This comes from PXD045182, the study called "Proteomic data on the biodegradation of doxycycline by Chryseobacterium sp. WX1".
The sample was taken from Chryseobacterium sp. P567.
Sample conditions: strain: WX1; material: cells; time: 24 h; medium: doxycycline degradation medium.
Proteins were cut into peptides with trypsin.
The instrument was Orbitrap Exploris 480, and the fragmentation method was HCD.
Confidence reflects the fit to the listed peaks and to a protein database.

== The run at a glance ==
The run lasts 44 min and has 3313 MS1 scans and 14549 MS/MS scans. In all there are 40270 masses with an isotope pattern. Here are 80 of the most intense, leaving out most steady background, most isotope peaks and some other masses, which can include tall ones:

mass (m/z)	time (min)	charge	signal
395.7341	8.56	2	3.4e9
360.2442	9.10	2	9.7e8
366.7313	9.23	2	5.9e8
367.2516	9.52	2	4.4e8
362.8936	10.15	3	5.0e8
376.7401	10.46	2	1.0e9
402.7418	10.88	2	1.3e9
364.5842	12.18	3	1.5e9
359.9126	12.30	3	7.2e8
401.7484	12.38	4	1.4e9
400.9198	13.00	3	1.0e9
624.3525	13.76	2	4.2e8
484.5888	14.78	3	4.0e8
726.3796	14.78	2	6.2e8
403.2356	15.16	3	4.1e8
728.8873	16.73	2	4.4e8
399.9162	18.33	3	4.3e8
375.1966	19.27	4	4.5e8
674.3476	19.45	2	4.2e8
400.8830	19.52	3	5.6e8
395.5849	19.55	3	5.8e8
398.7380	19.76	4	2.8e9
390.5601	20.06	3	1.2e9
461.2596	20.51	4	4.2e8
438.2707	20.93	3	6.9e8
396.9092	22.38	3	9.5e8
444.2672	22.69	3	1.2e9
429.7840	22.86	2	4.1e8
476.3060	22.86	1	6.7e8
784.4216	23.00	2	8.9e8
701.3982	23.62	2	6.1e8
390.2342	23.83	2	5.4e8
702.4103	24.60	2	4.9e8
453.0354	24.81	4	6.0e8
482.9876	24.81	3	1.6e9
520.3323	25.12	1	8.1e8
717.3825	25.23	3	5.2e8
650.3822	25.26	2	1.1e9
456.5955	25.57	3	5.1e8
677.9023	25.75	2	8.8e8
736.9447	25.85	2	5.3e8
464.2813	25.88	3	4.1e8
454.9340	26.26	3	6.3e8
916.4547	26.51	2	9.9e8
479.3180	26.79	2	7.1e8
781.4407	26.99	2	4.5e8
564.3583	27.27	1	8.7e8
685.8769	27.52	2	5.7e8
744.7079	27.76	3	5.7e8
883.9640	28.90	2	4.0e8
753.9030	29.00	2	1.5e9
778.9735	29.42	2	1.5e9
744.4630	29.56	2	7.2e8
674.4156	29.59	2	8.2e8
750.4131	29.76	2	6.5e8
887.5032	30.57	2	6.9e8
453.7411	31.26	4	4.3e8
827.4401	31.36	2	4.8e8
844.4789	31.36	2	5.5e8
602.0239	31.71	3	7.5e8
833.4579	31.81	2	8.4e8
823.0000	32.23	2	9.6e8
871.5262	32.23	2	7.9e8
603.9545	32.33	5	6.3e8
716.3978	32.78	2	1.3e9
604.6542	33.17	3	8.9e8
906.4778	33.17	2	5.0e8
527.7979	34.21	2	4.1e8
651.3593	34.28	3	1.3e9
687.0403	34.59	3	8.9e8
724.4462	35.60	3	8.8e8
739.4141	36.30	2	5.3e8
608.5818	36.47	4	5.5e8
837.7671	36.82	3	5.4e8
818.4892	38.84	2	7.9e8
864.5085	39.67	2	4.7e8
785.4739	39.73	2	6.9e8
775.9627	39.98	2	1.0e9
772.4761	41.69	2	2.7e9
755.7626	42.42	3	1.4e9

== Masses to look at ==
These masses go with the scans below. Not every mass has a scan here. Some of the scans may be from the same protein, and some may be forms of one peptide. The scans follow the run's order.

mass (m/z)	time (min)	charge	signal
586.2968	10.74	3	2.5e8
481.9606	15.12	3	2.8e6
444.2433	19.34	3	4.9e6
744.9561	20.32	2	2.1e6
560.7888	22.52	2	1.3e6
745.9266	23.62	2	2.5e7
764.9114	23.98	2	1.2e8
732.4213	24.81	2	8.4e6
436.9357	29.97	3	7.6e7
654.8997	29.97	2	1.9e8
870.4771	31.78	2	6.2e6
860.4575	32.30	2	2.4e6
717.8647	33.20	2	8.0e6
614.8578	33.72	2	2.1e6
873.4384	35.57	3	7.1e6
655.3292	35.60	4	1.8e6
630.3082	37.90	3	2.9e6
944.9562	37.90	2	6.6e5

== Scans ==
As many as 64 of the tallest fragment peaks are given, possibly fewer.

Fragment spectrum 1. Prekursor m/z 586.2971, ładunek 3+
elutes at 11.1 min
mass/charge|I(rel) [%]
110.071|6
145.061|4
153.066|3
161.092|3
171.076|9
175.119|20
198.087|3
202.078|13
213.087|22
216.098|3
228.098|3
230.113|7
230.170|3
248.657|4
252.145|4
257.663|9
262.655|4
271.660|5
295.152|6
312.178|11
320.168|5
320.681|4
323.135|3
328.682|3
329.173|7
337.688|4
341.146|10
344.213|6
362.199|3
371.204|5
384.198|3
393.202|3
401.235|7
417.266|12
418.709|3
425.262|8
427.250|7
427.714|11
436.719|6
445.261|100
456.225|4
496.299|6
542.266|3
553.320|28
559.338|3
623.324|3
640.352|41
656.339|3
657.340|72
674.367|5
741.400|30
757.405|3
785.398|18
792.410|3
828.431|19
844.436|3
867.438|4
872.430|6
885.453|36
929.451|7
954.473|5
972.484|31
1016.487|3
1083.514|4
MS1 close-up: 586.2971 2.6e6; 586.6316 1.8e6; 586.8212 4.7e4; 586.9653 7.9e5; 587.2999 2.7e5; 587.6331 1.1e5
Interpreted peaks: -
Candidate: unidentified

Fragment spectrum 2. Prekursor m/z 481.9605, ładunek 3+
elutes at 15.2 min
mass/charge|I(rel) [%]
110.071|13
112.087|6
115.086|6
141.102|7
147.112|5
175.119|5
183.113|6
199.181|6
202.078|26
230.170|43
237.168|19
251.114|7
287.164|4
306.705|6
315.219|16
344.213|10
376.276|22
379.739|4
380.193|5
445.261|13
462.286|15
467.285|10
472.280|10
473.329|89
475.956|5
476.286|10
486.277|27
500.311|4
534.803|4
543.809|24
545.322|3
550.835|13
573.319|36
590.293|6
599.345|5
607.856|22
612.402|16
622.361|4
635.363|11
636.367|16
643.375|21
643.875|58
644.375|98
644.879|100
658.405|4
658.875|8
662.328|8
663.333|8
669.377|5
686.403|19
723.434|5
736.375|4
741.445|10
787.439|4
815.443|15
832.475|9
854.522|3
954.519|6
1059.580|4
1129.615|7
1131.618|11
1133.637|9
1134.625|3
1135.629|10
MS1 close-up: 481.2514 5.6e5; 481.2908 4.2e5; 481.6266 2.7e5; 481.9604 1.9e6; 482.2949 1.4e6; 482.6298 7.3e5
Interpreted peaks: 376.28 = y1 | 473.33 = y2 | 237.17 = y2++ | 315.22 = y3++ | 379.74 = y4++ | 500.31 = y6++ | 550.84 = y7++ | 344.21 = b1 | 445.26 = b2 | 573.32 = b3 | 686.40 = b4 | 815.44 = b5 | 486.28 = b6++ | 534.80 = b7++ | 612.40 = y3-NH3 | 306.71 = y3-NH3++ | 741.45 = y4-NH3 | 854.52 = y5-NH3 | 669.38 = b4-NH3 | 954.52 = b6-NH3 | 545.32 = a3 | 658.41 = a4 | 475.96 = p-H2O+++ | 476.29 = p-NH3+++ | 112.09 = immonium R-NH3 | 230.17 = whole tag
Candidate: (tmt)-NTQLERPK(tmt) - secure

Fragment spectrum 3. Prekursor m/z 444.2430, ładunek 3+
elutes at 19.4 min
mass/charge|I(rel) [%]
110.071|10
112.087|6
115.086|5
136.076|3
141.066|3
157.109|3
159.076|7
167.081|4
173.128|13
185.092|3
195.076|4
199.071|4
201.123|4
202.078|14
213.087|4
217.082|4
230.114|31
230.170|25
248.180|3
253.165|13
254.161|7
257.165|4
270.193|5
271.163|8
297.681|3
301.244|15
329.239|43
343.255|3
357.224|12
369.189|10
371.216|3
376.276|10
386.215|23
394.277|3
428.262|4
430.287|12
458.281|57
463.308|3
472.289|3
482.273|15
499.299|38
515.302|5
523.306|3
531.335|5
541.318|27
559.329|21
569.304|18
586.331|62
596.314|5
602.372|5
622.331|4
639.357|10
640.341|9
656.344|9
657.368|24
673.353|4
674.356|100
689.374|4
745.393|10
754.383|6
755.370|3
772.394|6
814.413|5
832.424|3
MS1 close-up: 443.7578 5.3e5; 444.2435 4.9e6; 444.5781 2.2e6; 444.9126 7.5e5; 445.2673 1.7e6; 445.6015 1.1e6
Interpreted peaks: 230.11 = y2 | 386.22 = y3 | 499.30 = y4 | 586.33 = y5 | 657.37 = y6 | 772.39 = y7 | 329.24 = b1 | 458.28 = b2 | 559.33 = b3 | 674.36 = b4 | 745.39 = b5 | 832.42 = b6 | 213.09 = y2-NH3 | 369.19 = y3-NH3 | 482.27 = y4-NH3 | 569.30 = y5-NH3 | 639.36 = y6-H2O | 640.34 = y6-NH3 | 754.38 = y7-H2O | 755.37 = y7-NH3 | 541.32 = b3-H2O | 656.34 = b4-H2O | 814.41 = b6-H2O | 301.24 = a1 | 430.29 = a2 | 531.34 = a3 | 141.07 = internal AS-H2O | 159.08 = internal AS | 173.13 = internal SL-CO | 199.07 = internal TD-H2O | 201.12 = internal SL | 217.08 = internal TD | 254.16 = internal RP | 270.19 = internal LR | 357.22 = internal SLR | 428.26 = internal ASLR | 112.09 = immonium R-NH3 | 230.17 = whole tag
Candidate: (tmt)-VETDASLRPN - secure

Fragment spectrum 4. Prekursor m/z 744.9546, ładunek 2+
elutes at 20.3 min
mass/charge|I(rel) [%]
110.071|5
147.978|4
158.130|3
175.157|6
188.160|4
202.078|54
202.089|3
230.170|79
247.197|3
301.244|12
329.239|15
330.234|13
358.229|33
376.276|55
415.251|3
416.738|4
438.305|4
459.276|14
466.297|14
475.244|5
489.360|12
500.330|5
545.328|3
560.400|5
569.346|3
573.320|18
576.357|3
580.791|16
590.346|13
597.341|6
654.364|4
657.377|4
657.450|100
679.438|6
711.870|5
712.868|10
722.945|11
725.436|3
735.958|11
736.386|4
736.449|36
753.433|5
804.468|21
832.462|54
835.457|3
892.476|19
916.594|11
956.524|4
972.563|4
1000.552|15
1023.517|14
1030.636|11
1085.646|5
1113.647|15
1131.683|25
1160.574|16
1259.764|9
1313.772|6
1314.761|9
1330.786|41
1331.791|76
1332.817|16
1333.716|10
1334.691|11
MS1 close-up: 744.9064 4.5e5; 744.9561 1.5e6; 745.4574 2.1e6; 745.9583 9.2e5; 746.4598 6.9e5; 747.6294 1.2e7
Interpreted peaks: -
Candidate: no reliable match

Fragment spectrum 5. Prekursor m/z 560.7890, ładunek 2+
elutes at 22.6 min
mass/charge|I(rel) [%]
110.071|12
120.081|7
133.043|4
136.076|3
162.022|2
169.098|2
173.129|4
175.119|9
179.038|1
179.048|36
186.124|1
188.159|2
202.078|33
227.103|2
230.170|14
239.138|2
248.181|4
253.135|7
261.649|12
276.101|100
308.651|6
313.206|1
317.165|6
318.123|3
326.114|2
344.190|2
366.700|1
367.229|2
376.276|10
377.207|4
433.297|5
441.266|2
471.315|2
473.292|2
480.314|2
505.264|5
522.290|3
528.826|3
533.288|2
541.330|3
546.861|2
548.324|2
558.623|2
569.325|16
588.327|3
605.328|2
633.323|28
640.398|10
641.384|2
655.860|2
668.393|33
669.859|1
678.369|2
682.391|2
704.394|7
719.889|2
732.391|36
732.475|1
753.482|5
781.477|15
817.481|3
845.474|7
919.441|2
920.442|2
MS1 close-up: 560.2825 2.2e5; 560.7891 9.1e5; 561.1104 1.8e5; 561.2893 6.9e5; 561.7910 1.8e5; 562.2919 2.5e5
Interpreted peaks: 179.05 = y1 | 276.10 = y2 | 377.21 = b1 | 505.26 = b2 | 633.32 = b3 | 732.39 = b4 | 845.47 = b5 | 441.27 = b2-CH4SO | 569.33 = b3-CH4SO | 668.39 = b4-CH4SO | 781.48 = b5-CH4SO | 605.33 = a3 | 704.39 = a4 | 817.48 = a5 | 133.04 = immonium C(cam) | 230.17 = whole tag
Candidate: (tmt)-M(ox)QQVIPC(cam) - secure

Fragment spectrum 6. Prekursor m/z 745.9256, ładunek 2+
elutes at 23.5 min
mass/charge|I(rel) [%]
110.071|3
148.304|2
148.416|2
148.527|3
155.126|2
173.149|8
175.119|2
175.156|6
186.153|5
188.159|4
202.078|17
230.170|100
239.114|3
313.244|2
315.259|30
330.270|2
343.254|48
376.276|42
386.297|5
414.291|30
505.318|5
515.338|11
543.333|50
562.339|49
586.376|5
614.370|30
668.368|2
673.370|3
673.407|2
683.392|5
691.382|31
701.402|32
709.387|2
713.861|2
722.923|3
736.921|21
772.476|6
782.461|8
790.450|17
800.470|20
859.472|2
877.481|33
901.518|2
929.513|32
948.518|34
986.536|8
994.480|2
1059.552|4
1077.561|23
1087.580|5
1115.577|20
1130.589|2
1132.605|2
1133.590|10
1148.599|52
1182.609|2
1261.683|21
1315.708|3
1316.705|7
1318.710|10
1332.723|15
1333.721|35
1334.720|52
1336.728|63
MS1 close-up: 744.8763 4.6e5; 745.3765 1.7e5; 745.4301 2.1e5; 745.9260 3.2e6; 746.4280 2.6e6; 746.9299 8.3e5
Interpreted peaks: 376.28 = y1 | 505.32 = y2 | 562.34 = y3 | 691.38 = y4 | 790.45 = y5 | 877.48 = y6 | 948.52 = y7 | 1077.56 = y8 | 1148.60 = y9 | 343.25 = b1 | 414.29 = b2 | 543.33 = b3 | 614.37 = b4 | 701.40 = b5 | 800.47 = b6 | 929.51 = b7 | 986.54 = b8 | 1115.58 = b9 | 673.37 = y4-H2O | 859.47 = y6-H2O | 1059.55 = y8-H2O | 1130.59 = y9-H2O | 683.39 = b5-H2O | 782.46 = b6-H2O | 315.26 = a1 | 386.30 = a2 | 515.34 = a3 | 586.38 = a4 | 673.41 = a5 | 772.48 = a6 | 901.52 = a7 | 1087.58 = a9 | 736.92 = p-H2O++ | 230.17 = whole tag
Candidate: (tmt)-LAEASVEGEK(tmt) - secure

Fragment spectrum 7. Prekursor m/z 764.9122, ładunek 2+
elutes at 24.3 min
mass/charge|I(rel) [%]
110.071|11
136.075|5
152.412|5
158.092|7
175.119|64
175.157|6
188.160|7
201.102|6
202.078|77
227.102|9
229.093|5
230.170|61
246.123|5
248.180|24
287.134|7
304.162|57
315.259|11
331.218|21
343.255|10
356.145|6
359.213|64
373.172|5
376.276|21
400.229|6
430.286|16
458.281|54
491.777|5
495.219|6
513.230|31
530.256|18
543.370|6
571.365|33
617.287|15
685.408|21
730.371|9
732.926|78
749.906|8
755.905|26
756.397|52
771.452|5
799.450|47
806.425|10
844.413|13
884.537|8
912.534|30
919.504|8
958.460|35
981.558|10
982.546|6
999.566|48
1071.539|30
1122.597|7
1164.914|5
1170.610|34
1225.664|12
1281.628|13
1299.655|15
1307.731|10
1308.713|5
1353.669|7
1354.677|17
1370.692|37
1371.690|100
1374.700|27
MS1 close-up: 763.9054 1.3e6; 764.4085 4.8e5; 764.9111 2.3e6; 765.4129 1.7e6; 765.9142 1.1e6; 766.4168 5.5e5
Interpreted peaks: 175.12 = y1 | 304.16 = y2 | 530.26 = y4 | 617.29 = y5 | 730.37 = y6 | 844.41 = y7 | 958.46 = y8 | 1071.54 = y9 | 1170.61 = y10 | 359.21 = b1 | 458.28 = b2 | 571.37 = b3 | 685.41 = b4 | 799.45 = b5 | 912.53 = b6 | 999.57 = b7 | 1225.66 = b9 | 158.09 = y1-NH3 | 287.13 = y2-NH3 | 513.23 = y4-NH3 | 981.56 = b7-H2O | 982.55 = b7-NH3 | 331.22 = a1 | 430.29 = a2 | 543.37 = a3 | 771.45 = a5 | 884.54 = a6 | 755.91 = p-H2O++ | 756.40 = p-NH3++ | 227.10 = internal PE | 229.09 = internal NN | 356.15 = internal PEE | 230.17 = whole tag
Candidate: (tmt)-EVINNLSPEER - secure

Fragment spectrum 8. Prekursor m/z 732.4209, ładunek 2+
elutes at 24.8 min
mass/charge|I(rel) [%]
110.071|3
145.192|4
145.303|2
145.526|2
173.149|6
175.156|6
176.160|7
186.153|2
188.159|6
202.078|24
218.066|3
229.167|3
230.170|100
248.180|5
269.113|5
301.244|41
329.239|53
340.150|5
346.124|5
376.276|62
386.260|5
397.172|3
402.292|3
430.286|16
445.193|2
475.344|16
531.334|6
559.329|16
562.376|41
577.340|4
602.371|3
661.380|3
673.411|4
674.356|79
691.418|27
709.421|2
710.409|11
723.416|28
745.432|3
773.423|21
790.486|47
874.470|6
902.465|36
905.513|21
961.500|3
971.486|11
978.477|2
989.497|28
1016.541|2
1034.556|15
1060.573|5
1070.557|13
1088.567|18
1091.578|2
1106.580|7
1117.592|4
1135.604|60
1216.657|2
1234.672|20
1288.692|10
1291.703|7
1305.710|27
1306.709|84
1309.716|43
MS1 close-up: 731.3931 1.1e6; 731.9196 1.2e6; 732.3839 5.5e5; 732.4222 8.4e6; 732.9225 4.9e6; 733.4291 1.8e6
Interpreted peaks: 376.28 = y1 | 475.34 = y2 | 562.38 = y3 | 691.42 = y4 | 790.49 = y5 | 905.51 = y6 | 1034.56 = y7 | 1135.60 = y8 | 329.24 = b1 | 430.29 = b2 | 559.33 = b3 | 674.36 = b4 | 773.42 = b5 | 902.47 = b6 | 989.50 = b7 | 1088.57 = b8 | 673.41 = y4-H2O | 1016.54 = y7-H2O | 1117.59 = y8-H2O | 971.49 = b7-H2O | 1070.56 = b8-H2O | 301.24 = a1 | 402.29 = a2 | 531.33 = a3 | 745.43 = a5 | 874.47 = a6 | 961.50 = a7 | 1060.57 = a8 | 723.42 = p-H2O++ | 346.12 = internal TED | 445.19 = internal TEDV | 230.17 = whole tag
Candidate: (tmt)-VTEDVESVK(tmt) - secure

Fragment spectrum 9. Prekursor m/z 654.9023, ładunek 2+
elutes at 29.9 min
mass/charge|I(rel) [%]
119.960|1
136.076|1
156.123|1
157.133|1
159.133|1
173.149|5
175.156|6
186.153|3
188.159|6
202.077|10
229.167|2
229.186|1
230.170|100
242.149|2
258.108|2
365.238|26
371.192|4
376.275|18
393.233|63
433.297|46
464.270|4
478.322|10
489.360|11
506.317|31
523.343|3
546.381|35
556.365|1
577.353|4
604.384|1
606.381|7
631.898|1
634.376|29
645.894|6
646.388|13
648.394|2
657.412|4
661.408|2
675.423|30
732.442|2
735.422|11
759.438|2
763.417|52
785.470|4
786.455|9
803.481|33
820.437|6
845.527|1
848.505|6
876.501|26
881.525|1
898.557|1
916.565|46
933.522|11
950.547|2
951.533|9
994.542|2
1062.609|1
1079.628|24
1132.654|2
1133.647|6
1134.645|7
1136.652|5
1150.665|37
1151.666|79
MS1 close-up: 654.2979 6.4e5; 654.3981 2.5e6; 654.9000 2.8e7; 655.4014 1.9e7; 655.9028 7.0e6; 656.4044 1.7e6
Interpreted peaks: 376.28 = y1 | 433.30 = y2 | 546.38 = y3 | 675.42 = y4 | 803.48 = y5 | 916.57 = y6 | 393.23 = b1 | 506.32 = b2 | 634.38 = b3 | 763.42 = b4 | 876.50 = b5 | 933.52 = b6 | 657.41 = y4-H2O | 785.47 = y5-H2O | 786.46 = y5-NH3 | 898.56 = y6-H2O | 365.24 = a1 | 478.32 = a2 | 606.38 = a3 | 735.42 = a4 | 848.51 = a5 | 645.89 = p-H2O++ | 646.39 = p-NH3++ | 242.15 = internal LQ | 258.11 = internal QE | 371.19 = internal LQE | 136.08 = immonium Y | 230.17 = whole tag
Candidate: (tmt)-YLQEIGK(tmt) - secure

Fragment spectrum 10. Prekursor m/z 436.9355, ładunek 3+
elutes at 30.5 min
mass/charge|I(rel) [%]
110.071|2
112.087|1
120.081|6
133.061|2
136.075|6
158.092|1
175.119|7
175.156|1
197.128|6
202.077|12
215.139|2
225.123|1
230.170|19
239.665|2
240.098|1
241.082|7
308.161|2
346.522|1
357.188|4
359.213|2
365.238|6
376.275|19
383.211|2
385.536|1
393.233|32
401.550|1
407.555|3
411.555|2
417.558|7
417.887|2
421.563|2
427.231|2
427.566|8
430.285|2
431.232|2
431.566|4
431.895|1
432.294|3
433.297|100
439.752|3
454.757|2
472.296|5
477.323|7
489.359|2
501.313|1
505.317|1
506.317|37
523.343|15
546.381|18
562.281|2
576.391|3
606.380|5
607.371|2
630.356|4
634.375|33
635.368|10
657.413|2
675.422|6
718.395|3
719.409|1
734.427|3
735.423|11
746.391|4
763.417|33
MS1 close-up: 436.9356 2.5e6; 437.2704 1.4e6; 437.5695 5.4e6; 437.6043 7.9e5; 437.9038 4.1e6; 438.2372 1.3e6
The same neutral mass as scan 9, in a different charge state. Recurring here: that scan's b1, b2, b3, b4, y1, y2, y3 and y4.
Interpreted peaks: 376.28 = y1 | 433.30 = y2 | 546.38 = y3 | 675.42 = y4 | 393.23 = b1 | 506.32 = b2 | 634.38 = b3 | 763.42 = b4 | 657.41 = y4-H2O | 746.39 = b4-NH3 | 365.24 = a1 | 606.38 = a3 | 735.42 = a4 | 136.08 = immonium Y | 230.17 = whole tag
Candidate: (tmt)-YLQEIGK(tmt) - secure

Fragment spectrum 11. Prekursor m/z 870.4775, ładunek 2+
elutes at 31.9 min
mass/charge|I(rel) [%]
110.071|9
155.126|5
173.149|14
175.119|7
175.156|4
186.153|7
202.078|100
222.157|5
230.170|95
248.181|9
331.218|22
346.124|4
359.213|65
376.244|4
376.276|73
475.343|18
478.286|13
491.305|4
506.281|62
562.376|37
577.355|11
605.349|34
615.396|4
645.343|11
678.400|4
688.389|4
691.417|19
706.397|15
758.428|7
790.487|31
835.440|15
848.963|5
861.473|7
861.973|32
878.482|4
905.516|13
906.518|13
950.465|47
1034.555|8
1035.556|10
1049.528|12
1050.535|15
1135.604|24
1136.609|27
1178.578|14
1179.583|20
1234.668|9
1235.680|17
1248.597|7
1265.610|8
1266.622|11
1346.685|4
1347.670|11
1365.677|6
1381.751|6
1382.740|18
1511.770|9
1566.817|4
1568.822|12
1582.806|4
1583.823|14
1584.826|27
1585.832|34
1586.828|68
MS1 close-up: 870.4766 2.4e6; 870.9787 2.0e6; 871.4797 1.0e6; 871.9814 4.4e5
Against scan 8, the neutral mass is about 276.11 Da heavier. Shared peaks include that scan's y1, y2, y3, y4, y5, y6, y7 and y8. Moved by the same mass: that scan's b1 to 605.35 (b3 here), b2 to 706.40 (b4 here), b3 to 835.44 (b5 here), b4 to 950.47 (b6 here), b5 to 1049.53 (b7 here).
Interpreted peaks: 376.28 = y1 | 475.34 = y2 | 562.38 = y3 | 691.42 = y4 | 790.49 = y5 | 905.52 = y6 | 1034.56 = y7 | 1135.60 = y8 | 1234.67 = y9 | 1381.75 = y10 | 359.21 = b1 | 506.28 = b2 | 605.35 = b3 | 706.40 = b4 | 835.44 = b5 | 950.47 = b6 | 1049.53 = b7 | 1178.58 = b8 | 1265.61 = b9 | 688.39 = b4-H2O | 331.22 = a1 | 478.29 = a2 | 577.36 = a3 | 678.40 = a4 | 861.47 = p-H2O++ | 346.12 = internal TED | 230.17 = whole tag | 906.52 = y6 iso1 | 1035.56 = y7 iso1 | 1050.54 = b7 iso1 | 1136.61 = y8 iso1 | 1179.58 = b8 iso1 | 1266.62 = b9 iso1
Candidate: (tmt)-EFVTEDVESVK(tmt) - secure

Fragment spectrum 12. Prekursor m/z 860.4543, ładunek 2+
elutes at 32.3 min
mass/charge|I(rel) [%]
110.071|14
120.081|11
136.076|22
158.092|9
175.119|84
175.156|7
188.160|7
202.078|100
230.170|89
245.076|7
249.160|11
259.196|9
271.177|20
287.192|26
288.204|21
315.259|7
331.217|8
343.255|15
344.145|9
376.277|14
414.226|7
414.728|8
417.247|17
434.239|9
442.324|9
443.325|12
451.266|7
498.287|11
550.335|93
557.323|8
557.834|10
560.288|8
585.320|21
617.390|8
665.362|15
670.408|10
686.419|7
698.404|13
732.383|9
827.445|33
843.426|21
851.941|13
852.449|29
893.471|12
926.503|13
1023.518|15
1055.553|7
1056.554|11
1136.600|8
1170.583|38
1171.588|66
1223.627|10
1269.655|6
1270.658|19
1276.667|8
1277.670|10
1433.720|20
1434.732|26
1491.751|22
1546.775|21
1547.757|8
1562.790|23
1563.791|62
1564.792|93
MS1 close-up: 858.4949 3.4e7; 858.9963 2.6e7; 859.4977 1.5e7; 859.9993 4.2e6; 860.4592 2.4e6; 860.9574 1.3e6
Interpreted peaks: 175.12 = y1 | 288.20 = y2 | 451.27 = y3 | 550.34 = y4 | 665.36 = y5 | 893.47 = y7 | 1433.72 = y12 | 287.19 = b1 | 498.29 = b3 | 585.32 = b4 | 698.40 = b5 | 827.45 = b6 | 1055.55 = b8 | 1170.58 = b9 | 1269.66 = b10 | 158.09 = y1-NH3 | 271.18 = y2-NH3 | 434.24 = y3-NH3 | 259.20 = a1 | 557.32 = a4 | 670.41 = a5 | 851.94 = p-NH3++ | 344.15 = internal VED | 136.08 = immonium Y | 230.17 = whole tag | 1434.73 = y12 iso1
Candidate: (tmt)-GPNSIEVEDVYIR - favoured; else (tmt)-GPNSIEVEDVYLR - outside chance
The I/L forms fit the peaks equally well.

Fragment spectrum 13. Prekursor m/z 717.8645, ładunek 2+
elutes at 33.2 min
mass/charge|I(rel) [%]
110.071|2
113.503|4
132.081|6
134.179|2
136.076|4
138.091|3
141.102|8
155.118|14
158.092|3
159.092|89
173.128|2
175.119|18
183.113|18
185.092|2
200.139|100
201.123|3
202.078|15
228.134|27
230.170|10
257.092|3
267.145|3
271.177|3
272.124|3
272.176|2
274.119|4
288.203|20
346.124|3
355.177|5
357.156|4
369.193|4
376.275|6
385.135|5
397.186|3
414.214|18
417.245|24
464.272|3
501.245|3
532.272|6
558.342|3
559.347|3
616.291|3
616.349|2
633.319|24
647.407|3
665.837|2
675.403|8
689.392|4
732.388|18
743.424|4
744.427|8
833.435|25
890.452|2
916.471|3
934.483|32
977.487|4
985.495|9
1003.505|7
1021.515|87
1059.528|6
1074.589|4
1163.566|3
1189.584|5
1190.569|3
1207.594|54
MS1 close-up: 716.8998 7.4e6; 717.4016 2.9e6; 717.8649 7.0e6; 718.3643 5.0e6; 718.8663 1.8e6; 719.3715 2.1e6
Interpreted peaks: 175.12 = y1 | 288.20 = y2 | 417.25 = y3 | 532.27 = y4 | 633.32 = y5 | 732.39 = y6 | 833.44 = y7 | 934.48 = y8 | 1021.52 = y9 | 1207.59 = y10 | 228.13 = b2 | 414.21 = b3 | 501.25 = b4 | 158.09 = y1-NH3 | 271.18 = y2-NH3 | 616.29 = y5-NH3 | 916.47 = y8-H2O | 1003.51 = y9-H2O | 1189.58 = y10-H2O | 1190.57 = y10-NH3 | 397.19 = b3-NH3 | 200.14 = a2 | 173.13 = internal TV-CO | 183.11 = internal TV-H2O | 201.12 = internal TV | 274.12 = internal WS | 346.12 = internal TDE | 159.09 = immonium W
Candidate: NLWSTTVTDELR - secure

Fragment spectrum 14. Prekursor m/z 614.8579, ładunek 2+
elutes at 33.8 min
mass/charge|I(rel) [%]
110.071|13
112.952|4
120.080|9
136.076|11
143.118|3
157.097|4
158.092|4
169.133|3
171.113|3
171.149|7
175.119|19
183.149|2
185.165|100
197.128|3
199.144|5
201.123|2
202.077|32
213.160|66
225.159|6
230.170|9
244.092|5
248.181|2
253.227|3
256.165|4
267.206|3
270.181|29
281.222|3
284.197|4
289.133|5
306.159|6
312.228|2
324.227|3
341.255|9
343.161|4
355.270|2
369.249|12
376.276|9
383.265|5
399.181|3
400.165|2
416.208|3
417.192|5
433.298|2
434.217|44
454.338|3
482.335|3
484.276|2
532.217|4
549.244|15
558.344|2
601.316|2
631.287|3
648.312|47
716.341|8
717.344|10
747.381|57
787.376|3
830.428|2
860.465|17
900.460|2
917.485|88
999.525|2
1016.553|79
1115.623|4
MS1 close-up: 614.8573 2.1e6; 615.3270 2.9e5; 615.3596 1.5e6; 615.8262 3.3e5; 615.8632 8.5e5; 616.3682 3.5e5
Interpreted peaks: 175.12 = y1 | 306.16 = y2 | 434.22 = y3 | 549.24 = y4 | 648.31 = y5 | 747.38 = y6 | 860.47 = y7 | 917.49 = y8 | 1016.55 = y9 | 1115.62 = y10 | 213.16 = b2 | 312.23 = b3 | 369.25 = b4 | 482.34 = b5 | 158.09 = y1-NH3 | 289.13 = y2-NH3 | 416.21 = y3-H2O | 417.19 = y3-NH3 | 532.22 = y4-NH3 | 631.29 = y5-NH3 | 900.46 = y8-NH3 | 999.53 = y9-NH3 | 185.17 = a2 | 341.26 = a4 | 454.34 = a5 | 143.12 = internal GL-CO | 157.10 = internal VG | 171.11 = internal GL | 171.15 = internal VV-CO | 199.14 = internal VV | 244.09 = internal DQ | 256.17 = internal VVG | 270.18 = internal VGL | 343.16 = internal VDQ
Candidate: LVVGLVVDQMR - secure

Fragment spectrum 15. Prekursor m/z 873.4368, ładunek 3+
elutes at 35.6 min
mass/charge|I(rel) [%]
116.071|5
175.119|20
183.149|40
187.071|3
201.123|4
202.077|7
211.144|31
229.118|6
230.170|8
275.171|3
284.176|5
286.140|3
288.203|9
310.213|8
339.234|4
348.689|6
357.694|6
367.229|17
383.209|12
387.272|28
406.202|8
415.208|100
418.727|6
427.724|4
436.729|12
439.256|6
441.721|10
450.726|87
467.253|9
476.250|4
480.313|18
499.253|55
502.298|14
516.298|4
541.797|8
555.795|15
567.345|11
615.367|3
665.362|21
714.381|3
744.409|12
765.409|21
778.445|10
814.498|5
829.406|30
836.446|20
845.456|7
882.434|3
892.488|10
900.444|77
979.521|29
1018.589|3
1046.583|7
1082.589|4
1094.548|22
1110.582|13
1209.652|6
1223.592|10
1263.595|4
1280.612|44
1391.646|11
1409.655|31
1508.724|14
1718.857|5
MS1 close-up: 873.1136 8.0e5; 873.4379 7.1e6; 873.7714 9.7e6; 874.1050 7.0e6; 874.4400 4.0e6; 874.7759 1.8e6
Interpreted peaks: 175.12 = y1 | 288.20 = y2 | 387.27 = y3 | 502.30 = y4 | 665.36 = y5 | 778.45 = y6 | 892.49 = y7 | 979.52 = y8 | 1094.55 = y9 | 1223.59 = y10 | 1280.61 = y11 | 1409.66 = y12 | 1508.72 = y13 | 1718.86 = y15 | 367.23 = b1 | 480.31 = b2 | 567.35 = b3 | 284.18 = b3++ | 714.38 = b4 | 357.69 = b4++ | 829.41 = b5 | 415.21 = b5++ | 900.44 = b6 | 450.73 = b6++ | 499.25 = b7++ | 1110.58 = b8 | 555.80 = b8++ | 1209.65 = b9 | 1263.60 = y11-NH3 | 1391.65 = y12-H2O | 275.17 = b3-H2O++ | 348.69 = b4-H2O++ | 765.41 = b5-CH4SO | 406.20 = b5-H2O++ | 836.45 = b6-CH4SO | 882.43 = b6-H2O | 441.72 = b6-H2O++ | 1046.58 = b8-CH4SO | 339.23 = a1 | 1082.59 = a8 | 183.15 = internal PL-CO | 187.07 = internal DA | 201.12 = internal LS | 211.14 = internal PL | 229.12 = internal VE | 286.14 = internal VEG | 310.21 = internal PLV | 439.26 = internal PLVE | 230.17 = whole tag
Candidate: (tmt)-HLSM(ox)DAPLVEGEDSNLYDVLR - secure

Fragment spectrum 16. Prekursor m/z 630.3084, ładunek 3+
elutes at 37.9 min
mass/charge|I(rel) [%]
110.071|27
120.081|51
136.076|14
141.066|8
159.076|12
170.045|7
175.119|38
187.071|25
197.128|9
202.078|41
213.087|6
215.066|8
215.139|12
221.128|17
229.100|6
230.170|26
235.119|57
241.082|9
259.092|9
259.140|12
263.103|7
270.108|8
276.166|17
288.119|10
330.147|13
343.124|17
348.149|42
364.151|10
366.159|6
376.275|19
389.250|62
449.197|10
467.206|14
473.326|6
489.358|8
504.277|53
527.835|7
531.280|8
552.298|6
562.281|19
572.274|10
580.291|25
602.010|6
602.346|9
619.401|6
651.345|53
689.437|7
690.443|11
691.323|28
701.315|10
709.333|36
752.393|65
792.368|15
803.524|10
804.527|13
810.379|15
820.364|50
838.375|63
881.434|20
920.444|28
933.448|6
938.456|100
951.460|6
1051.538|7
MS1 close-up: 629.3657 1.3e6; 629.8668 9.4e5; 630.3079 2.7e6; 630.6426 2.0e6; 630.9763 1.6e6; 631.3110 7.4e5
Interpreted peaks: 175.12 = y1 | 276.17 = y2 | 389.25 = y3 | 504.28 = y4 | 651.35 = y5 | 752.39 = y6 | 881.43 = y7 | 938.46 = y8 | 1051.54 = y9 | 235.12 = b2 | 366.16 = b3 | 467.21 = b4 | 580.29 = b5 | 709.33 = b6 | 838.38 = b7 | 951.46 = b8 | 259.14 = y2-NH3 | 920.44 = y8-H2O | 348.15 = b3-H2O | 449.20 = b4-H2O | 562.28 = b5-H2O | 691.32 = b6-H2O | 820.36 = b7-H2O | 933.45 = b8-H2O | 552.30 = a5 | 810.38 = a7 | 159.08 = internal GE-CO | 187.07 = internal GE | 197.13 = internal TL-H2O | 215.14 = internal TL | 229.10 = internal PM | 241.08 = internal EE-H2O | 259.09 = internal EE | 263.10 = internal FD | 270.11 = internal GET-H2O | 288.12 = internal GET | 330.15 = internal PMT | 364.15 = internal TFD | 572.27 = internal PMTLE | 701.32 = internal PMTLEE | 110.07 = immonium H | 120.08 = immonium F
Candidate: HPMTLEEIGETFDLTR - secure

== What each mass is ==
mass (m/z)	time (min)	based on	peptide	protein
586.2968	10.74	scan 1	unknown	-
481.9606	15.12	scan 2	(tmt)-NTQLERPK(tmt)	Alkaline phosphatase family protein (A0A411DJM1)
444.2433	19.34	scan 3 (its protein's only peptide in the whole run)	(tmt)-VETDASLRPN	SPOR domain-containing protein (A0A411DRM5) (rests on one peptide)
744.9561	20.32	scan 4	unknown	-
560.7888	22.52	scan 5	(tmt)-M(ox)QQVIPC(cam)	Periplasmic heavy metal sensor (A0A411DS53)
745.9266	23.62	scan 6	(tmt)-LAEASVEGEK(tmt)	Alkaline phosphatase family protein (A0A411DJM1)
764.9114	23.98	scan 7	(tmt)-EVINNLSPEER	Periplasmic heavy metal sensor (A0A411DS53)
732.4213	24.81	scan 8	(tmt)-VTEDVESVK(tmt)	DUF3341 domain-containing protein (A0A1Z3W6S6)
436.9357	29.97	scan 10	(tmt)-YLQEIGK(tmt)	rpoD
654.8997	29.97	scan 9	(tmt)-YLQEIGK(tmt)	rpoD
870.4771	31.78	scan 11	(tmt)-EFVTEDVESVK(tmt)	DUF3341 domain-containing protein (A0A1Z3W6S6)
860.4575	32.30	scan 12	(tmt)-GPNSIEVEDVYIR (I or L uncertain)	Alkaline phosphatase family protein (A0A411DJM1)
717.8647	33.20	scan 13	NLWSTTVTDELR	Alkaline phosphatase family protein (A0A411DJM1)
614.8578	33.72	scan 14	LVVGLVVDQMR	Alkaline phosphatase family protein (A0A411DJM1)
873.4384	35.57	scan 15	(tmt)-HLSM(ox)DAPLVEGEDSNLYDVLR	rpoD
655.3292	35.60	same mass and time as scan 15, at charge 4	(tmt)-HLSM(ox)DAPLVEGEDSNLYDVLR	rpoD
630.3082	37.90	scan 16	HPMTLEEIGETFDLTR	rpoD
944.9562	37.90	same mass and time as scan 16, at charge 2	HPMTLEEIGETFDLTR	rpoD

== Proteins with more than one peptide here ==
- Scans 2, 6, 12, 13 and 14: 5 peptides of Alkaline phosphatase family protein (EU348_04510, A0A411DJM1, Chryseobacterium indologenes). These scans cover residues 25-43, 138-149, 280-289 and 314-326 of its 548 residues.
- Scans 5 and 7: 2 peptides of Periplasmic heavy metal sensor (EU348_19230, A0A411DS53, Chryseobacterium indologenes). These scans cover residues 35-45 and 128-134 of its 170 residues.
- Scans 8 and 11: 2 peptides of DUF3341 domain-containing protein (EG352_15720, A0A1Z3W6S6, Chryseobacterium indologenes). These scans cover residues 147-157 of its 173 residues.
- Scans 9, 10, 15 and 16: 3 peptides of RpoD (rpoD, Q5ICN6, Chryseobacterium indologenes). These scans cover residues 21-27, 179-199 and 244-259 of its 288 residues.